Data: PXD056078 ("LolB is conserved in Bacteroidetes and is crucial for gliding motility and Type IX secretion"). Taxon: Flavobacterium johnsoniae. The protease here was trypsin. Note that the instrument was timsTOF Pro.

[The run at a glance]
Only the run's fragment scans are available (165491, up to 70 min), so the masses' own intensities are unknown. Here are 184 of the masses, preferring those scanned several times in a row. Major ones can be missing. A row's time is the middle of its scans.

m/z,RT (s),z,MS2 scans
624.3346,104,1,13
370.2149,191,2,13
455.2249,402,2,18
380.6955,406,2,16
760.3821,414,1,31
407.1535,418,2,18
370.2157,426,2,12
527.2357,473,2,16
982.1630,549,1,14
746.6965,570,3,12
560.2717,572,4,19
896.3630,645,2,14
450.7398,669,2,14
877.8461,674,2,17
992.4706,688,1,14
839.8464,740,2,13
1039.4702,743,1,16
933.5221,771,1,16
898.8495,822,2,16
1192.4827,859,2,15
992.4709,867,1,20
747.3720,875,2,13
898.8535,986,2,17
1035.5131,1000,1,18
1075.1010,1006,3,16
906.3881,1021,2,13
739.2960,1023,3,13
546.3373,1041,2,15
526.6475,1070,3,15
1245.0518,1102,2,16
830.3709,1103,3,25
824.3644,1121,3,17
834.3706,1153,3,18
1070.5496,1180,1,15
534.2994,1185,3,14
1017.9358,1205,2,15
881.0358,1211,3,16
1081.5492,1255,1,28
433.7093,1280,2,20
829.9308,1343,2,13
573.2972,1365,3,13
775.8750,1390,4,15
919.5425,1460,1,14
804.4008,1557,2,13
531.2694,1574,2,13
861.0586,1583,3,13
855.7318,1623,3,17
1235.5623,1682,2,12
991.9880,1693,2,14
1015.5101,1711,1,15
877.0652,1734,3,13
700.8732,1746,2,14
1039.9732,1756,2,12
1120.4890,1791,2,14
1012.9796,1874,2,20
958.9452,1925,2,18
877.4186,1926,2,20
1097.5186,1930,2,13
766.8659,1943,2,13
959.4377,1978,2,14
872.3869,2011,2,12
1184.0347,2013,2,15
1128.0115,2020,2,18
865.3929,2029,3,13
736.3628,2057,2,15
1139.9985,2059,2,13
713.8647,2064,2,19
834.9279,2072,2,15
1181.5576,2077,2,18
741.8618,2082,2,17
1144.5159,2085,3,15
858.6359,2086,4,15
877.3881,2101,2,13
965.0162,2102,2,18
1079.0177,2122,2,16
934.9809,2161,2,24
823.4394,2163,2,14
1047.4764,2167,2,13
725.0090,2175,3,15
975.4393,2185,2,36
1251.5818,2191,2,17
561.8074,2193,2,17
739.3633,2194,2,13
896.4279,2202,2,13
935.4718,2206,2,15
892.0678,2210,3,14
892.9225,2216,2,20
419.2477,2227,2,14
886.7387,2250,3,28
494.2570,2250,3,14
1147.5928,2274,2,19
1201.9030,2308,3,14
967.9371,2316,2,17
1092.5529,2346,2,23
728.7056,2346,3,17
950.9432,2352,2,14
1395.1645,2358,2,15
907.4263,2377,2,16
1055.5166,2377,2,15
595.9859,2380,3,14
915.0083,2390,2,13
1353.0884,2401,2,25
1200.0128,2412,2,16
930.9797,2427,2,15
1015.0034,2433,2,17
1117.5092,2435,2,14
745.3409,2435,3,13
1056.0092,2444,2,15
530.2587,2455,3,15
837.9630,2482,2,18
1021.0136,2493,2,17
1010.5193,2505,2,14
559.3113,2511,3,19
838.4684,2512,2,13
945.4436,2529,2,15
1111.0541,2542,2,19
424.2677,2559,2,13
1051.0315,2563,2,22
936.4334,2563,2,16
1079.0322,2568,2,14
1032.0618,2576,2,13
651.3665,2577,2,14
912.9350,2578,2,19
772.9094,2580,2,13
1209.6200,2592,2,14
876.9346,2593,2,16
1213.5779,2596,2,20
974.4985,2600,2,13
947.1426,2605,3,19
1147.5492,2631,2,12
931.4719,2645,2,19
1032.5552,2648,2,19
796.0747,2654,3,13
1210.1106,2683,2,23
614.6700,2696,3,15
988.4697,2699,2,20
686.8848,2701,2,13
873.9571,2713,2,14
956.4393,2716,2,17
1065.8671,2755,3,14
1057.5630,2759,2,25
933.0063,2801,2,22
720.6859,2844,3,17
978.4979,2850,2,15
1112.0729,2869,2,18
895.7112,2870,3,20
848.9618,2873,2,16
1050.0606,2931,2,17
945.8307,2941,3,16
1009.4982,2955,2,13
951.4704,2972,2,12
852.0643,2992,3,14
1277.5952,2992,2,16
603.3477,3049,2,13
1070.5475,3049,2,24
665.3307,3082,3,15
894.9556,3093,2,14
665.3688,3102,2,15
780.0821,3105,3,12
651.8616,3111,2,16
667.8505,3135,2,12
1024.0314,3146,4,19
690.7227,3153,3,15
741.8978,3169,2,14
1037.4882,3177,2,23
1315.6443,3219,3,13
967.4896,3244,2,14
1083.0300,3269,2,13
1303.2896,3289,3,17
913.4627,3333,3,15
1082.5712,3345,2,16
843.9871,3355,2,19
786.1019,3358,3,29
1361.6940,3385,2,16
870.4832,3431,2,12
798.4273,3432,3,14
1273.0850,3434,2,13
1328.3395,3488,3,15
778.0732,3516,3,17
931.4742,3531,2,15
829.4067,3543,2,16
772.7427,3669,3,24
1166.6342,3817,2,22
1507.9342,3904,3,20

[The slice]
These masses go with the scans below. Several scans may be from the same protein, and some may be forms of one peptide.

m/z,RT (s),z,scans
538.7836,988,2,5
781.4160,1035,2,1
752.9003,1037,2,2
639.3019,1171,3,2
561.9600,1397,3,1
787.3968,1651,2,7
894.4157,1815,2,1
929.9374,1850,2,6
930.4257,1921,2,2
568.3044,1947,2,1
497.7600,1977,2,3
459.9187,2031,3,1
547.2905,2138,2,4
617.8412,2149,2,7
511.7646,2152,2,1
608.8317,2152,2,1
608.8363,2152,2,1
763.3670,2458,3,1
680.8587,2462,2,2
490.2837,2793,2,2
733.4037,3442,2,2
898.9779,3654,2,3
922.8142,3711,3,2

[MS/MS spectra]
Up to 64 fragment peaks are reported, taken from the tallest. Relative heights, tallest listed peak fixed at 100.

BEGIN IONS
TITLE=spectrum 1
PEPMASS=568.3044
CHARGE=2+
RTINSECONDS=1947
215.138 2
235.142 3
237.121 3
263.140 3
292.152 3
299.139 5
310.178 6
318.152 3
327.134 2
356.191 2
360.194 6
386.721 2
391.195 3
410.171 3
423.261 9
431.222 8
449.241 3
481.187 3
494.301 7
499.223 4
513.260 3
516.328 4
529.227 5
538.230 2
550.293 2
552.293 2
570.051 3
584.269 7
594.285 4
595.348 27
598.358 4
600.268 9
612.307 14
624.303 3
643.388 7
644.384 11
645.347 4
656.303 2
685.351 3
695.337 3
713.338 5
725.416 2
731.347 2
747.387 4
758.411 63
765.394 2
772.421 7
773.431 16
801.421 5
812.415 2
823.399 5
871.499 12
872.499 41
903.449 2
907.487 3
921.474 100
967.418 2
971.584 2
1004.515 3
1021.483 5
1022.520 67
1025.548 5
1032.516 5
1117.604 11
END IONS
Interpreted peaks: 921.474 y7, 1022.520 y8, 758.411 y6, 595.348 y5, 423.261 y3, 494.301 y4, 310.178 y2, 360.194 b3-H2O, 529.227 int(TYYT), 299.139 int(YY-CO), 499.223 int(YYTA), 449.241 int(YTAL), 1004.515 y8-H2O, 695.337 b6-H2O, 624.303 b5-H2O, 215.138 b2, 903.449 y7-H2O, 327.134 int(YY)
Match: ITYYTALYK
Conf.: almost certain, 99%
Other candidates: none
From: Outer membrane protein TolC (SAMN05444388_102476, A0A1M5JCZ8)

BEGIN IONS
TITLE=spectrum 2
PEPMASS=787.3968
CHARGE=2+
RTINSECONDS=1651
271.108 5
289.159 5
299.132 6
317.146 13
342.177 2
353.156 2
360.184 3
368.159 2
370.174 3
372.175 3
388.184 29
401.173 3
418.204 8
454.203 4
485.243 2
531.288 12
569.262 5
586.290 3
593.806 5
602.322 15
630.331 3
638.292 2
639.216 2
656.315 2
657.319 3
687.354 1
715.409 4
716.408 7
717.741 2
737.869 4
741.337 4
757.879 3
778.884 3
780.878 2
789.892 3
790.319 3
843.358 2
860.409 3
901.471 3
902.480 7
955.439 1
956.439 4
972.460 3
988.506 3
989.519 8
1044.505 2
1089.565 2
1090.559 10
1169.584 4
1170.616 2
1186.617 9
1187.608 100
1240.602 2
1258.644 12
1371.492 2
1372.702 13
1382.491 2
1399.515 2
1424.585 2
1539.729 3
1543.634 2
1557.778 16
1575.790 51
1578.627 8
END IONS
Interpreted peaks: 388.184 b4, 602.322 y5, 317.146 b3, 531.288 y4, 1186.617 y11, 418.204 y3, 299.132 b3-H2O, 289.159 y2, 569.262 b6-NH3, 593.806 y11^2, 1169.584 y11-NH3, 715.409 y6, 586.290 b6, 401.173 y3-NH3, 972.460 b10, 901.471 y8, 988.506 y9, 370.174 b4-H2O, 778.884 parent-NH3^2, 1089.565 y10, 1240.602 y12-NH3, 485.243 b5, 955.439 b10-NH3
Match: TTNAPTSDALALENR
Conf.: almost certain, 99%
Other candidates: none
From: Outer membrane protein TolC (SAMN05444388_102476, A0A1M5JCZ8)

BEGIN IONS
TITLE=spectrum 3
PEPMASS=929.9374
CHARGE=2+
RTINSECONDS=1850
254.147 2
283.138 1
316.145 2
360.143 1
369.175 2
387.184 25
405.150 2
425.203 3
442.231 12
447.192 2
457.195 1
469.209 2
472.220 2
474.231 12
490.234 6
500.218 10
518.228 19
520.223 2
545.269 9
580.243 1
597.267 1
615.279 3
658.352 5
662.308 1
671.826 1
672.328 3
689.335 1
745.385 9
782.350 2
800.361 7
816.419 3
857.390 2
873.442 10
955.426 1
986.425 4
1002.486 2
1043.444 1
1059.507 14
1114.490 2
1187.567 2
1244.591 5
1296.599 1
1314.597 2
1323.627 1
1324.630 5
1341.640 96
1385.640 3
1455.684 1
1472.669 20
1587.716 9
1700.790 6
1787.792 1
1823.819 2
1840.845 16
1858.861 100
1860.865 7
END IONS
Interpreted peaks: 1858.861 parent, 1341.640 y14, 387.184 b4, 1472.669 b16, 518.228 b5, 1059.507 y11, 474.231 y4, 500.218 b5-H2O, 873.442 y9, 545.269 y5, 745.385 y7, 1587.716 y16, 800.361 b8, 1700.790 y17, 490.234 a5, 1244.591 y13, 658.352 y6, 986.425 b10, 1385.640 b15, 615.279 b6, 816.419 y8, 1002.486 y10, 857.390 b9, 1314.597 b14, 369.175 b4-H2O, 1114.490 b12, 1187.567 y12, 447.192 int(SIDM), 254.147 b3-H2O, 782.350 b8-H2O, 597.267 b6-H2O, 1323.627 y14-H2O, 1296.599 b14-H2O, 283.138 int(PGQ), 1043.444 b11
Match: ASIDMPGQGEGASLASPDR
Conf.: almost certain, 99%
Other candidates: none
From: Outer membrane protein TolC (SAMN05444388_102476, A0A1M5JCZ8)

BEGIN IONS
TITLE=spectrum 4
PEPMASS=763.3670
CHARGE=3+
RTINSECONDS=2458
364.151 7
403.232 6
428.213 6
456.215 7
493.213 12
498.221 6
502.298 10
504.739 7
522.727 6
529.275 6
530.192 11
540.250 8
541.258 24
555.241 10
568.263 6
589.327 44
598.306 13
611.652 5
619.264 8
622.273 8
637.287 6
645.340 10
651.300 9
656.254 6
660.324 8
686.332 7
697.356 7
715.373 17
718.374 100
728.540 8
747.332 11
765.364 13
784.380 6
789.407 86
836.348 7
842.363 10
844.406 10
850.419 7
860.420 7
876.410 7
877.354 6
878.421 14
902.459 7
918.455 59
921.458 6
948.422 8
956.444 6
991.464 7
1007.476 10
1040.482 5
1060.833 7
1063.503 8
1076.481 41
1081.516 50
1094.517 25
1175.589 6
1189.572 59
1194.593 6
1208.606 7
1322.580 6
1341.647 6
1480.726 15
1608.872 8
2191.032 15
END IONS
Interpreted peaks: 718.374 y7, 789.407 y8, 1189.572 b11-H2O, 918.455 y9, 1081.516 y10, 589.327 y6, 1076.481 b10-H2O, 1094.517 b10, 541.258 y10^2, 715.373 b7, 878.421 b8, 1007.476 b9, 502.298 y5, 1063.503 y10-H2O, 364.151 int(AYE), 860.420 b8-H2O, 697.356 b7-H2O, 403.232 y4, 1194.593 y11
Match: IQSSIDAYESLYEAESVNAAK
Conf.: almost certain, 99%
Other candidates: none
From: Outer membrane protein TolC (SAMN05444388_102476, A0A1M5JCZ8)

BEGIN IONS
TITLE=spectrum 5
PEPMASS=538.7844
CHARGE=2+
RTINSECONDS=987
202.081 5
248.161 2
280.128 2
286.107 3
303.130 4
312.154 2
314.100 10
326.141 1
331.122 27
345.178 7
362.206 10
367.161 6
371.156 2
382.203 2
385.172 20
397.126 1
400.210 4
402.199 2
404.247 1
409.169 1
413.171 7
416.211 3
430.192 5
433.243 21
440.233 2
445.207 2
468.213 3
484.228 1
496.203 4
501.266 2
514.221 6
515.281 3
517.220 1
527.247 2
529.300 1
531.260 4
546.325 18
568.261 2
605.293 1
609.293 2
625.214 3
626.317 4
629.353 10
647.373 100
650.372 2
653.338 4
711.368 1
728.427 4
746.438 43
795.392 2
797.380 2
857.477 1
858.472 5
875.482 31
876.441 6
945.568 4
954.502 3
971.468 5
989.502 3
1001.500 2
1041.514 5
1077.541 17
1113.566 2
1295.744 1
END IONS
Interpreted peaks: 647.373 y6, 746.438 y7, 875.482 y8, 331.122 b3, 433.243 y4, 546.325 y5, 362.206 y3, 629.353 y6-H2O, 314.100 b3-NH3, 413.171 b4-NH3, 345.178 y3-NH3, 514.221 b5-NH3, 202.081 b2, 858.472 y8-NH3, 430.192 b4, 303.130 a3, 728.427 y7-H2O, 626.317 b6-H2O, 416.211 y4-NH3, 402.199 a4, 248.161 y2, 857.477 y8-H2O, 529.300 y5-NH3
Match: SNEVTLANTK
Conf.: almost certain, 99%
Other candidates: none
From: Outer membrane protein TolC (SAMN05444388_102476, A0A1M5JCZ8)

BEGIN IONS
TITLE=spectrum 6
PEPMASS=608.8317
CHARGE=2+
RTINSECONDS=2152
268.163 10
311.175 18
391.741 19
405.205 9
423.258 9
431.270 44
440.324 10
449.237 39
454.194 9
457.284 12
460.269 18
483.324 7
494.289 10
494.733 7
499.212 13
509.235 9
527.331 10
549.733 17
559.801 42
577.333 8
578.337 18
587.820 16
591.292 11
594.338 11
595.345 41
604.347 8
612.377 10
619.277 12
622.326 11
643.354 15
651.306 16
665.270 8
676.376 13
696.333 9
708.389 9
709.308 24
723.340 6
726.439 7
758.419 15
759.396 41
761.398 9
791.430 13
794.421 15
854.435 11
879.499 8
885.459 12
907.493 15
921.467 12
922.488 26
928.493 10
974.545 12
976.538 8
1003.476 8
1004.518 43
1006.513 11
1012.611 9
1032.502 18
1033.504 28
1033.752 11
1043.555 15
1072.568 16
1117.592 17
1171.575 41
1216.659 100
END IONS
Relative to scan 1, the neutral mass is about 81.05 Da heavier. Shared peaks include that scan's y3, y4, y5, y6 and y7.
Interpreted peaks: 1216.659 parent, 1004.518 y8, 595.345 y5, 1117.592 y9, 758.419 y6, 794.421 b7, 907.493 b8, 921.467 y7, 622.326 b5, 494.289 y4, 423.258 y3, 879.499 a8, 577.333 y5-H2O
Match: VIT[Dehydrated]YYTALYK
Conf.: highly likely, 90%
Other candidates: none
From: Outer membrane protein TolC (SAMN05444388_102476, A0A1M5JCZ8)

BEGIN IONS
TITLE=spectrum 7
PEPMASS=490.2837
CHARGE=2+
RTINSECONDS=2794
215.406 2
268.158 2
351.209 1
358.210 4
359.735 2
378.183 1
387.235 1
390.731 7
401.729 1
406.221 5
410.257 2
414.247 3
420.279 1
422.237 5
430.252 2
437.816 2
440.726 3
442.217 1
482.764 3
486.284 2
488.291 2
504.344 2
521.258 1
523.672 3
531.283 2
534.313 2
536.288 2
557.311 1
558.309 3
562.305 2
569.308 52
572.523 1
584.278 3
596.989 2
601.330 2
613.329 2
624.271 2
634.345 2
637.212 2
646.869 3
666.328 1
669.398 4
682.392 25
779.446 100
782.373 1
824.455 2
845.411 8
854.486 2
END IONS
Interpreted peaks: 779.446 y7, 569.308 y5, 682.392 y6, 422.237 y4, 358.210 int(PIF)
Match: SLPIFAGFK
Conf.: more likely than not, 80%
Other candidates: SLPLFAGFK (less likely, 15%)
From: Outer membrane protein TolC (SAMN05444388_102476, A0A1M5JCZ8)

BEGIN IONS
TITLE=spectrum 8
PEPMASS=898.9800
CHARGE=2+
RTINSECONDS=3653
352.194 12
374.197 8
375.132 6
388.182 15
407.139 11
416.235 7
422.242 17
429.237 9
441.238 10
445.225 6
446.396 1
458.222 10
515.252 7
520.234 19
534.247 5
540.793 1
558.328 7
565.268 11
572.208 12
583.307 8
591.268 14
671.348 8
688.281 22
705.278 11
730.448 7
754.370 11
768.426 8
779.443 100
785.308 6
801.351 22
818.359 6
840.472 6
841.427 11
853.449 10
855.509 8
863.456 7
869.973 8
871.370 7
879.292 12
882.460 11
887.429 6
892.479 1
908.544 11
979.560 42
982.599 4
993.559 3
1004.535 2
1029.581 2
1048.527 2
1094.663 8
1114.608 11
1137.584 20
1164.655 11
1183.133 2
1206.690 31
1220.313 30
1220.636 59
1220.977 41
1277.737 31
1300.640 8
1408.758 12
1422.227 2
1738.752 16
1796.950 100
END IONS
Interpreted peaks: 779.443 y7, 1796.950 parent, 979.560 y9, 1206.690 y11, 1277.737 y12, 688.281 b7-NH3, 801.351 b8-NH3, 520.234 b5, 422.242 y4, 591.268 b6, 1408.758 y13, 841.427 b9-CH4SO, 863.456 y16^2, 887.429 b9-H2O
Match: AM[Oxidation]LGMANLSLPIFAGFK
Conf.: more likely than not, 75%
Other candidates: AMLGM[Oxidation]ANLSLPIFAGFK (less likely, 15%)
From: Outer membrane protein TolC (SAMN05444388_102476, A0A1M5JCZ8)

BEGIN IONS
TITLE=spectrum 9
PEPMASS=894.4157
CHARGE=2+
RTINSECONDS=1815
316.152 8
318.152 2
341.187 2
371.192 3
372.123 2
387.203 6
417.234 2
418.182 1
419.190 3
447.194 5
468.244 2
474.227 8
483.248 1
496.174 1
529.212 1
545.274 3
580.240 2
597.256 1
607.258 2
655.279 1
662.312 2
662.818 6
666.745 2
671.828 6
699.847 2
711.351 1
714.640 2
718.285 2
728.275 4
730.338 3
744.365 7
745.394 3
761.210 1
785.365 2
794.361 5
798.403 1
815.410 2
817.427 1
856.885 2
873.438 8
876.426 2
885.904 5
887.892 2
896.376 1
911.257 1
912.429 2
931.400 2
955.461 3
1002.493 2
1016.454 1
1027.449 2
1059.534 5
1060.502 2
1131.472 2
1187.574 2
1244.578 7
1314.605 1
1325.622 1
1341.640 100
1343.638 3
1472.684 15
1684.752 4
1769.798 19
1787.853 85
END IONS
Against scan 3, this peptide measures about 71.04 Da lighter. The peaks in common include scan 3's y4, y5, y7, y9, y10, y12, y13 and y14. Moved by the same mass: that scan's b5 to 447.194 (b4 here), b15 to 1314.605 (b14 here).
Interpreted peaks: 1341.640 y14, 1472.684 y15, 474.227 y4, 873.438 y9, 316.152 b3, 1244.578 y13, 387.203 y3, 662.818 y14-NH3^2, 447.194 b4, 794.361 y16^2, 885.904 parent-NH3^2, 545.274 y5, 745.394 y7, 1187.574 y12, 785.365 y16-H2O^2, 662.312 y14-H2O^2, 1002.493 y10, 1314.605 b14, 798.403 y8-H2O
Match: SIDMPGQGEGASLASPDR
Conf.: almost certain, 99%
Other candidates: none
From: Outer membrane protein TolC (SAMN05444388_102476, A0A1M5JCZ8)

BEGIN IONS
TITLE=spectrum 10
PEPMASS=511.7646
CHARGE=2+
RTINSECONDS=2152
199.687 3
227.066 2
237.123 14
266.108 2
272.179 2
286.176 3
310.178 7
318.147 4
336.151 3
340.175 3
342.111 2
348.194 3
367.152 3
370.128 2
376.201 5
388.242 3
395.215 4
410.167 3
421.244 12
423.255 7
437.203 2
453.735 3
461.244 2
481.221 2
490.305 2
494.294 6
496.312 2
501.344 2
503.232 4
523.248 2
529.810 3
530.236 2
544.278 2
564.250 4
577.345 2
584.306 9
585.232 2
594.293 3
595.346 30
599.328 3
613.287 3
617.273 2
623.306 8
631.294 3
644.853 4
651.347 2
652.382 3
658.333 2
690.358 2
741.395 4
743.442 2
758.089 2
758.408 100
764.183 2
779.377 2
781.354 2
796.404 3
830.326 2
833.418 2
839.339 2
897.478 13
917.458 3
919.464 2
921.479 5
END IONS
Against scan 1, the neutral mass is about 113.08 Da lighter. Shared peaks include scan 1's y2, y3, y4, y5, y6 and y7.
Interpreted peaks: 758.408 y6, 595.346 y5, 237.123 a2, 423.255 y3, 310.178 y2, 494.294 y4, 921.479 y7, 741.395 y6-NH3, 348.194 int(ALY), 410.167 b3-H2O, 286.176 int(TAL), 461.244 y7^2, 577.345 y5-H2O
Match: TYYTALYK
Conf.: almost certain, 99%
Other candidates: none
From: Outer membrane protein TolC (SAMN05444388_102476, A0A1M5JCZ8)

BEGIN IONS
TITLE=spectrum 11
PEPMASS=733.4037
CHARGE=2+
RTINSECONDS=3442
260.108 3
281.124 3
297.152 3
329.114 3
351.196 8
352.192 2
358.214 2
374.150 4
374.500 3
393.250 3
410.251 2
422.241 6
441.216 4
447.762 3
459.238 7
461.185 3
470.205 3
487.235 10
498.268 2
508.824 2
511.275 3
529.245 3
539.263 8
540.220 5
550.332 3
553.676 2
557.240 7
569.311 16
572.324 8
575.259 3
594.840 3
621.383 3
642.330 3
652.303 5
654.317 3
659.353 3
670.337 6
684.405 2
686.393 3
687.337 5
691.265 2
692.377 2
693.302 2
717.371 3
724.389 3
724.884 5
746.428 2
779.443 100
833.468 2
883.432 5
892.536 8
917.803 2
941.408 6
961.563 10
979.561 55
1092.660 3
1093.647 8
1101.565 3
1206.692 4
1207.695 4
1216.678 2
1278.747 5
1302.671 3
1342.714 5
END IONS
Interpreted peaks: 779.443 y7, 979.561 y9, 569.311 y5, 961.563 y9-H2O, 487.235 b5, 892.536 y8, 351.196 y3, 459.238 a5, 557.240 b6-NH3, 422.241 y4, 724.884 parent-NH3^2, 687.337 b7, 1207.695 y11 M+1, 374.150 b4, 1206.692 y11, 470.205 b5-NH3, 1302.671 b13-NH3, 260.108 b3, 1092.660 y10, 724.389 parent-H2O^2, 594.840 y11-H2O^2, 659.353 a7, 358.214 int(PIF)
Match: GMANLSLPIFAGFK
Conf.: more likely than not, 80%
Other candidates: GMANLSLPLFAGFK (less likely, 15%)
From: Outer membrane protein TolC (SAMN05444388_102476, A0A1M5JCZ8)

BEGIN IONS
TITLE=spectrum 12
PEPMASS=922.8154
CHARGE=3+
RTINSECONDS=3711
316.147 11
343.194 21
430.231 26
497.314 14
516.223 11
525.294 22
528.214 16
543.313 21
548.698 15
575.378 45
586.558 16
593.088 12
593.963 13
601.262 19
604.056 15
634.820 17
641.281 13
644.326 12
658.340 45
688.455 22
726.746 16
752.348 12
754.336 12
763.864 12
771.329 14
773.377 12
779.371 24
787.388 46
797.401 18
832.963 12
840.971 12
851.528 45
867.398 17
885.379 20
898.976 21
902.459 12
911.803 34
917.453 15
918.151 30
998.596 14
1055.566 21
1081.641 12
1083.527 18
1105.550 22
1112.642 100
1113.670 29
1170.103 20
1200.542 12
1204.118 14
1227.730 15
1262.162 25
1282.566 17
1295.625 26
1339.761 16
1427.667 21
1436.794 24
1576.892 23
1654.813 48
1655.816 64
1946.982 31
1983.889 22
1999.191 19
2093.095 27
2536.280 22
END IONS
Interpreted peaks: 1112.642 y9, 1655.816 b15 M+1, 1654.813 b15, 787.388 b7, 575.378 y5, 658.340 b6, 851.528 y7, 430.231 b4, 1295.625 b12-H2O, 1436.794 y12-NH3, 525.294 b5-H2O, 688.455 y6, 1427.667 b13, 343.194 b3, 543.313 b5, 1339.761 y11, 1204.118 y21-NH3^2, 998.596 y8, 1200.542 b11, 840.971 y14^2
Match: TQLSIDEANNNINNINFYLTTLLK
Conf.: almost certain, 99%
Other candidates: none
From: Outer membrane protein TolC (SAMN05444388_102476, A0A1M5JCZ8)

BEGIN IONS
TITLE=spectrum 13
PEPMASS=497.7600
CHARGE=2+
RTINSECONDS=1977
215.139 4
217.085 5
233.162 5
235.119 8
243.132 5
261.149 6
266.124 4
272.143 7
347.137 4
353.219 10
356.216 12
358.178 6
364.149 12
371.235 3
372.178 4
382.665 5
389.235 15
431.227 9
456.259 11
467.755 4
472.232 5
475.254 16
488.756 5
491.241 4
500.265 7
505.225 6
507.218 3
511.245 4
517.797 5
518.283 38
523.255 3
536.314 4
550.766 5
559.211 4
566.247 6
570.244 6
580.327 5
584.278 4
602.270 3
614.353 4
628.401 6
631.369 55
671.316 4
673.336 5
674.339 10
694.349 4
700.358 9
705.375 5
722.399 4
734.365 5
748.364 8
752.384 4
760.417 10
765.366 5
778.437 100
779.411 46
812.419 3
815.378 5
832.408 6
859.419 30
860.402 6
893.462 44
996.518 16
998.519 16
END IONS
Interpreted peaks: 778.437 y6, 631.369 y5, 893.462 y7, 518.283 y4, 389.235 y3, 356.216 int(IEL), 364.149 b3, 760.417 y6-H2O, 500.265 y4-H2O, 488.756 parent-H2O^2, 243.132 int(IE), 217.085 b2, 215.139 int(IE-CO), 372.178 int(ELE), 371.235 y3-H2O
Match: TDFIELEK
Conf.: almost certain, 99%
Other candidates: none
From: Outer membrane protein TolC (SAMN05444388_102476, A0A1M5JCZ8)

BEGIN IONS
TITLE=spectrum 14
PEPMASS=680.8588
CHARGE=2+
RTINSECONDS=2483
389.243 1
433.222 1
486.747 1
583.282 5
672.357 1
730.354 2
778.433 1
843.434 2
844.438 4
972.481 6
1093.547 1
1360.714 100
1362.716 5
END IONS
Relative to scan 13, this peptide measures about 366.20 Da heavier. The peaks in common include scan 13's y3 and y6. Shifted by that mass: scan 13's b2 to 583.282 (b5 here), b3 to 730.354 (b6 here).
Interpreted peaks: 1360.714 parent, 972.481 b8, 583.282 b5, 730.354 b6, 843.434 b7, 778.433 y6, 486.747 b8^2, 672.357 parent-NH3^2, 389.243 y3
Match: [Gln->pyro-Glu]-QRVTDFIELEK
Conf.: highly likely, 90%
Other candidates: none
From: Outer membrane protein TolC (SAMN05444388_102476, A0A1M5JCZ8)

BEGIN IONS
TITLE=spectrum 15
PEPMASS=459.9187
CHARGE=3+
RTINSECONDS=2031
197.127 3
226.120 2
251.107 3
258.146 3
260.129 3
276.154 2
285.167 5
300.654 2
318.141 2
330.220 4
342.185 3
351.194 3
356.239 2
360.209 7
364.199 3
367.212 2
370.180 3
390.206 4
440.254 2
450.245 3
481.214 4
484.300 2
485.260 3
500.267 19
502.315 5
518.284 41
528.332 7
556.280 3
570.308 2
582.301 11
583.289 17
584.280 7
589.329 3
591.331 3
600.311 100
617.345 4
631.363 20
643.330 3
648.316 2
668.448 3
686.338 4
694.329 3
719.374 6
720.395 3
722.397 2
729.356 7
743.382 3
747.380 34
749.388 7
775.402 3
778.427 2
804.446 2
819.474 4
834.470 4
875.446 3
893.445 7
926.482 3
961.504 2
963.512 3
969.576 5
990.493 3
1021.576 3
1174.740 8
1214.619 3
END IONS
Relative to scan 14, this peptide measures about 17.03 Da heavier. Shared peaks include that scan's y6. Moved by the same mass: scan 14's b5 to 600.311, b6 to 747.380.
Interpreted peaks: 600.311 b5, 518.284 y4, 747.380 b6, 631.363 y5, 500.267 y4-H2O, 583.289 b5-NH3, 582.301 b5-H2O, 893.445 y7, 729.356 b6-H2O, 285.167 b2, 258.146 y2-H2O, 1214.619 b10-NH3, 485.260 int(IELE), 875.446 y7-H2O, 276.154 y2, 778.427 y6, 300.654 b5^2, 356.239 a3, 367.212 b3-NH3
Match: QRVTDFIELEK
Conf.: almost certain, 99%
Other candidates: none
From: Outer membrane protein TolC (SAMN05444388_102476, A0A1M5JCZ8)

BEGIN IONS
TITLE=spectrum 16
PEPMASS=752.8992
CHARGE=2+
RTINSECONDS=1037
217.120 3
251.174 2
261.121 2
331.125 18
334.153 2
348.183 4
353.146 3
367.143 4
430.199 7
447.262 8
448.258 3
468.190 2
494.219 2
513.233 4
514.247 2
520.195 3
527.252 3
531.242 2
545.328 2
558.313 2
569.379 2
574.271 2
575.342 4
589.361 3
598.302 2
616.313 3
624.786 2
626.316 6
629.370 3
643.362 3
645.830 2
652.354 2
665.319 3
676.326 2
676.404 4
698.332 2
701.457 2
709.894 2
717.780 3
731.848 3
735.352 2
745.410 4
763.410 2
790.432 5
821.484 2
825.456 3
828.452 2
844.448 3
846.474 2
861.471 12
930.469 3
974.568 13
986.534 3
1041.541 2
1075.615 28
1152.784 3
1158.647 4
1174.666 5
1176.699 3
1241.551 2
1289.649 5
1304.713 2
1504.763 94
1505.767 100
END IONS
Against scan 5, this peptide measures about 428.23 Da heavier. The peaks in common include that scan's b3 and b4. Moved by the same mass: scan 5's y2 to 676.404 (y6 here), y3 to 790.432 (y7 here), y4 to 861.471 (y8 here), y5 to 974.568 (y9 here), y6 to 1075.615 (y10 here).
Interpreted peaks: 1075.615 y10, 331.125 b3, 974.568 y9, 861.471 y8, 447.262 y4, 430.199 b4, 626.316 b6-H2O, 1174.666 y11, 790.432 y7, 513.233 b5-H2O, 575.342 y5, 348.183 y3, 676.404 y6, 930.469 b9, 217.120 y2-NH3, 643.362 y12-H2O^2, 844.448 y8-NH3, 652.354 y12^2, 1041.541 b10-NH3, 698.332 b7-NH3, 531.242 b5
Match: SNEVTLANTKVNSK
Conf.: almost certain, 99%
Other candidates: none
From: Outer membrane protein TolC (SAMN05444388_102476, A0A1M5JCZ8)

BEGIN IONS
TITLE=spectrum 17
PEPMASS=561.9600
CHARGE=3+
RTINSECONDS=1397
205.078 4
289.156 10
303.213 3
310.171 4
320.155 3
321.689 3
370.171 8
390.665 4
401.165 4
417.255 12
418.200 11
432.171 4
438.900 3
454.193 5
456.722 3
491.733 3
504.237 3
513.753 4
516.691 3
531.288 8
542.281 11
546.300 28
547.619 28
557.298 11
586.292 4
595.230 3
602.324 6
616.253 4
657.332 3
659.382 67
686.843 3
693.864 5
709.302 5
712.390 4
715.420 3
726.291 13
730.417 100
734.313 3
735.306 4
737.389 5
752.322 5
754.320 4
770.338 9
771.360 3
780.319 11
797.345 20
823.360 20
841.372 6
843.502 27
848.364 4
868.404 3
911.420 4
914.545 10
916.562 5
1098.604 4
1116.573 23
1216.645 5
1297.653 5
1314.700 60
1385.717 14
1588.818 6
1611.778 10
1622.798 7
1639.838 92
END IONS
Interpreted peaks: 730.417 y6, 659.382 y5, 1314.700 y12, 546.300 y4, 843.502 y7, 823.360 b9-H2O, 1385.717 y13, 417.255 y3, 914.545 y8, 770.338 b8, 370.171 b4, 841.372 b9, 752.322 b8-H2O, 401.165 int(PTSD), 303.213 y2
Match: T[Dehydrated]TNAPTSDALALENRK
Conf.: about even, 45%
Other candidates: TT[Dehydrated]NAPTSDALALENRK (about even, 45%); something else (less likely, 10%)
From: Outer membrane protein TolC (SAMN05444388_102476, A0A1M5JCZ8)

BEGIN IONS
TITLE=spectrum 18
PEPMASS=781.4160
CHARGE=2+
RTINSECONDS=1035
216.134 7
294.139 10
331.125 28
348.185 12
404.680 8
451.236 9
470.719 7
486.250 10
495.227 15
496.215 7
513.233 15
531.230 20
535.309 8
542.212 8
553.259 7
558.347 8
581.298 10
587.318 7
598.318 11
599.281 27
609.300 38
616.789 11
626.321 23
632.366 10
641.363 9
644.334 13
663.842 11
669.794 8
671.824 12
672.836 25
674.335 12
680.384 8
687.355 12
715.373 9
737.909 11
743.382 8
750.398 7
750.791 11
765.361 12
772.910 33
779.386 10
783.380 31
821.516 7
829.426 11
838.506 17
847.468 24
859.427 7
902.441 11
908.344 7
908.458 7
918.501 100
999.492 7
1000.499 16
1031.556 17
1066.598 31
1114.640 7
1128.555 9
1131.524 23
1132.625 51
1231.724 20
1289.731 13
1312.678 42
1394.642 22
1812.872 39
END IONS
Compared with scan 16, the neutral mass is about 57.03 Da heavier. Shared peaks include scan 16's b3 and y3. Moved by the same mass: scan 16's y5 to 632.366, y7 to 847.468, y8 to 918.501, y10 to 1132.625, y11 to 1231.724.
Interpreted peaks: 918.501 y8, 1132.625 y10, 772.910 parent-NH3^2, 331.125 b3, 847.468 y7, 626.321 b6-H2O, 1231.724 y11, 513.233 b5-H2O, 644.334 b6, 348.185 y3, 737.909 y13^2, 632.366 y5, 451.236 y8-NH3^2, 715.373 b7, 1114.640 y10-H2O, 216.134 y2-H2O
Match: SNEVTLANTK[Carbamidomethyl]VNSK
Conf.: more likely than not, 70%
Other candidates: something else (less likely, 30%)
From: Outer membrane protein TolC (SAMN05444388_102476, A0A1M5JCZ8), if the peptide is right

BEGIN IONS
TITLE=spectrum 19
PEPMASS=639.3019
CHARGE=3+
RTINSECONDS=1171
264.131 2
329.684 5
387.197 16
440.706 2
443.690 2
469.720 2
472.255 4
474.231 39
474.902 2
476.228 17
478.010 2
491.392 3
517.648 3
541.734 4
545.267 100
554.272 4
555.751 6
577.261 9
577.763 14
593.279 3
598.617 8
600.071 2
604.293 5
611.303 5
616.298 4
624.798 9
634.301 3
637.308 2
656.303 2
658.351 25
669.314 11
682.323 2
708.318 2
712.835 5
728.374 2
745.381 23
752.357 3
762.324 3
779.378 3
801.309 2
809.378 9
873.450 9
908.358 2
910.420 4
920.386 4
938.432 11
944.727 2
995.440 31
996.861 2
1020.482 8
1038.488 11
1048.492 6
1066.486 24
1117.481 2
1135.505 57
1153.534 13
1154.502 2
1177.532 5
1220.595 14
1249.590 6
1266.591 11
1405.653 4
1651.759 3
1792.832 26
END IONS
Interpreted peaks: 545.267 y5, 474.231 y4, 658.351 y6, 745.381 y7, 387.197 y3, 873.450 y9, 329.684 y6^2, 264.131 y5-H2O^2
Match: ASIDMPNQGEGASLASPDR
Conf.: highly likely, 90%
Other candidates: none
From: a variant or close relative of Outer membrane protein TolC (SAMN05444388_102476, A0A1M5JCZ8)

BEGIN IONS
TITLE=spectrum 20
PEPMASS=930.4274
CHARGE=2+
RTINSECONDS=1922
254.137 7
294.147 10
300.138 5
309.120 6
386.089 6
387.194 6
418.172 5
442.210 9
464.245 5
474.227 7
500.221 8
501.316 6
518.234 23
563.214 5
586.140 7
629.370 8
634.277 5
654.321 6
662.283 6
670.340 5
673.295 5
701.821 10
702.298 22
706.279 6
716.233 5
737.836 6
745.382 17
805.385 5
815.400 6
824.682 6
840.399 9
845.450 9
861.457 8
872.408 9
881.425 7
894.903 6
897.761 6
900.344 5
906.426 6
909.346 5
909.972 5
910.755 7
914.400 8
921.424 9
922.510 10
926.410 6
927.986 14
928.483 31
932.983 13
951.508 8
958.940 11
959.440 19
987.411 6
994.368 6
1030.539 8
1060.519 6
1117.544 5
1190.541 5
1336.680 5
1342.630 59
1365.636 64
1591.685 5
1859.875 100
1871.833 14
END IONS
Against scan 3, this peptide measures about 0.98 Da heavier. Shared peaks include scan 3's b4, b5, y4 and y7. Moved by the same mass: scan 3's b10 to 987.411, y14 to 1342.630.
Interpreted peaks: 1342.630 y14, 518.234 b5, 745.382 y7, 921.424 parent-H2O^2, 500.221 b5-H2O, 474.227 y4, 894.903 y18^2, 987.411 b10, 387.194 b4
Match: ASIDMPGQ[Deamidated]GEGASLASPDR
Conf.: more likely than not, 70%
Other candidates: something else (less likely, 30%)
From: Outer membrane protein TolC (SAMN05444388_102476, A0A1M5JCZ8), if the peptide is right

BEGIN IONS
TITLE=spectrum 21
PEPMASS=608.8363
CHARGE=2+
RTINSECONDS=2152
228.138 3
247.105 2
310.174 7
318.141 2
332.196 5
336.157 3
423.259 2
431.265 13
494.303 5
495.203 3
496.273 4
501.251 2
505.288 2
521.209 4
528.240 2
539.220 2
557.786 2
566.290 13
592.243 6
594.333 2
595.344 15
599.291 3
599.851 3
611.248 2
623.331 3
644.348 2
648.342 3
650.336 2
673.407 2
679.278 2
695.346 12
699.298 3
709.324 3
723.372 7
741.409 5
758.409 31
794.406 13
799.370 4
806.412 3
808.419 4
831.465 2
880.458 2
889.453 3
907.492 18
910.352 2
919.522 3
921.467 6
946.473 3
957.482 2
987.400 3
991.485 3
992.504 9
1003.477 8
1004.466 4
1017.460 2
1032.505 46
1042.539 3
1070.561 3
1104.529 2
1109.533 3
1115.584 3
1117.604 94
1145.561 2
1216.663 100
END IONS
The same precursor as scan 6 and at about the same time. Shared peaks include that scan's b7, b8, y3, y5, y6, y7 and y9.
Interpreted peaks: 1216.663 parent, 1117.604 y9, 758.409 y6, 907.492 b8, 595.344 y5, 794.406 b7, 310.174 y2, 723.372 b6, 921.467 y7, 494.303 y4, 1070.561 b9, 336.157 int(YTA), 423.259 y3
Match: VIT[Dehydrated]YYTALYK
Conf.: highly likely, 85%
Other candidates: something else (less likely, 15%)
From: Outer membrane protein TolC (SAMN05444388_102476, A0A1M5JCZ8)

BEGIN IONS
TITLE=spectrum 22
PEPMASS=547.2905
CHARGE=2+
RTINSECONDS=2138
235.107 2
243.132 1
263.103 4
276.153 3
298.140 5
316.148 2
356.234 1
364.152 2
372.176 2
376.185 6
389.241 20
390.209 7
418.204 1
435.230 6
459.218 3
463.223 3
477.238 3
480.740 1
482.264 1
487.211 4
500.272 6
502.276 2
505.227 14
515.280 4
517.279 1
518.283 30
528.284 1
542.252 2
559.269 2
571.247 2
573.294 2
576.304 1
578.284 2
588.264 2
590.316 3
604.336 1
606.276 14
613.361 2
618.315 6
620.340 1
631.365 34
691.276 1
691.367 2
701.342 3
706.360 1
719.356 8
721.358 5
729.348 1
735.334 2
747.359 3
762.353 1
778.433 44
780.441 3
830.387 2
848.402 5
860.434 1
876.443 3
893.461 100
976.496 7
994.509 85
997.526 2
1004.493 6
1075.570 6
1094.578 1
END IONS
Relative to scan 13, the neutral mass is about 99.06 Da heavier. Recurring here: scan 13's y3, y4, y5, y6 and y7. Shifted by that mass: that scan's b2 to 316.148 (b3 here).
Interpreted peaks: 893.461 y7, 994.509 y8, 778.433 y6, 631.365 y5, 518.283 y4, 389.241 y3, 505.227 int(DFIE), 976.496 y8-H2O, 376.185 int(DFI), 500.272 y4-H2O, 298.140 b3-H2O, 263.103 int(DF), 463.223 b4, 276.153 y2, 876.443 y7-NH3, 477.238 int(TDFI), 372.176 int(ELE), 364.152 int(TDF), 235.107 int(DF-CO), 316.148 b3, 613.361 y5-H2O, 243.132 int(IE), 576.304 b5
Match: VTDFIELEK
Conf.: almost certain, 99%
Other candidates: none
From: Outer membrane protein TolC (SAMN05444388_102476, A0A1M5JCZ8)

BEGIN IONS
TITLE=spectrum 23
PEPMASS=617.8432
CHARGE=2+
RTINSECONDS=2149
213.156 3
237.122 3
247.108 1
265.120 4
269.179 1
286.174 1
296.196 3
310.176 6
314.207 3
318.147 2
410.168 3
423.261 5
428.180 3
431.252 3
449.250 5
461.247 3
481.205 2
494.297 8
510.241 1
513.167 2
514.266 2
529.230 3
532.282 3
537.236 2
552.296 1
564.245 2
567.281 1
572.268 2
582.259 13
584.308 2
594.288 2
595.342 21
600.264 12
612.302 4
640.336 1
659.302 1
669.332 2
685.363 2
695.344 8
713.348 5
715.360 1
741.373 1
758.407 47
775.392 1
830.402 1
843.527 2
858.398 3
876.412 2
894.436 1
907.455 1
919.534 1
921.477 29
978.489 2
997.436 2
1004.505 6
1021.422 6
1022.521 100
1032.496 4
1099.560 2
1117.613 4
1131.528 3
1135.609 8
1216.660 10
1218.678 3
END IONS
Compared with scan 21, this peptide measures about 18.01 Da heavier. Shared peaks include scan 21's y2, y3, y4, y5, y6 and y7. Moved by the same mass: scan 21's b6 to 741.373, y9 to 1135.609.
Interpreted peaks: 1022.521 y8, 758.407 y6, 921.477 y7, 595.342 y5, 494.297 y4, 1135.609 y9, 1004.505 y8-H2O, 310.176 y2, 423.261 y3, 1117.613 y9-H2O, 265.120 int(TY), 314.207 b3, 428.180 int(TYY), 213.156 b2, 237.122 int(TY-CO), 296.196 b3-H2O, 461.247 y7^2, 529.230 int(TYYT), 410.168 int(TYY-H2O), 286.174 int(TAL), 247.108 int(TY-H2O), 640.336 b5, 741.373 b6
Match: VITYYTALYK
Conf.: almost certain, 99%
Other candidates: none
From: Outer membrane protein TolC (SAMN05444388_102476, A0A1M5JCZ8)

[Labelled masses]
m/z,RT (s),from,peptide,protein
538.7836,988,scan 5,SNEVTLANTK,Outer membrane protein TolC (A0A1M5JCZ8)
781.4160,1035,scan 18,SNEVTLANTK[Carbamidomethyl]VNSK (uncertain),"Outer membrane protein TolC (A0A1M5JCZ8), if the peptide is right"
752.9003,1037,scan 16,SNEVTLANTKVNSK,Outer membrane protein TolC (A0A1M5JCZ8)
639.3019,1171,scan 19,ASIDMPNQGEGASLASPDR,a variant or close relative of Outer membrane protein TolC (A0A1M5JCZ8)
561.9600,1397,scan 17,T[Dehydrated]TNAPTSDALALENRK (site uncertain),Outer membrane protein TolC (A0A1M5JCZ8)
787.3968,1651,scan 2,TTNAPTSDALALENR,Outer membrane protein TolC (A0A1M5JCZ8)
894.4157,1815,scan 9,SIDMPGQGEGASLASPDR,Outer membrane protein TolC (A0A1M5JCZ8)
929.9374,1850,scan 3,ASIDMPGQGEGASLASPDR,Outer membrane protein TolC (A0A1M5JCZ8)
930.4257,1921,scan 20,ASIDMPGQ[Deamidated]GEGASLASPDR (uncertain),"Outer membrane protein TolC (A0A1M5JCZ8), if the peptide is right"
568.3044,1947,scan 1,ITYYTALYK,Outer membrane protein TolC (A0A1M5JCZ8)
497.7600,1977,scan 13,TDFIELEK,Outer membrane protein TolC (A0A1M5JCZ8)
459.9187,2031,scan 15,QRVTDFIELEK,Outer membrane protein TolC (A0A1M5JCZ8)
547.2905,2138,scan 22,VTDFIELEK,Outer membrane protein TolC (A0A1M5JCZ8)
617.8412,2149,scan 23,VITYYTALYK,Outer membrane protein TolC (A0A1M5JCZ8)
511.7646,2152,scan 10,TYYTALYK,Outer membrane protein TolC (A0A1M5JCZ8)
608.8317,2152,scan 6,VIT[Dehydrated]YYTALYK,Outer membrane protein TolC (A0A1M5JCZ8)
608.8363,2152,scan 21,VIT[Dehydrated]YYTALYK,Outer membrane protein TolC (A0A1M5JCZ8)
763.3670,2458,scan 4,IQSSIDAYESLYEAESVNAAK,Outer membrane protein TolC (A0A1M5JCZ8)
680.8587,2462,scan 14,[Gln->pyro-Glu]-QRVTDFIELEK,Outer membrane protein TolC (A0A1M5JCZ8)
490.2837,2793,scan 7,SLPIFAGFK (I or L uncertain),Outer membrane protein TolC (A0A1M5JCZ8)
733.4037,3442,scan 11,GMANLSLPIFAGFK (I or L uncertain),Outer membrane protein TolC (A0A1M5JCZ8)
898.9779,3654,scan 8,AM[Oxidation]LGMANLSLPIFAGFK (site uncertain),Outer membrane protein TolC (A0A1M5JCZ8)
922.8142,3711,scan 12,TQLSIDEANNNINNINFYLTTLLK,Outer membrane protein TolC (A0A1M5JCZ8)

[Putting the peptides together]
- Scans 1, 2, 3, 4, 5, 6, 7, 8, 9, 10, 11, 12, 13, 14, 15, 16, 17, 19, 21, 22 and 23: 18 peptides of Outer membrane protein TolC (SAMN05444388_102476, A0A1M5JCZ8) or of its close relatives. Scans 18 and 20 may belong here too.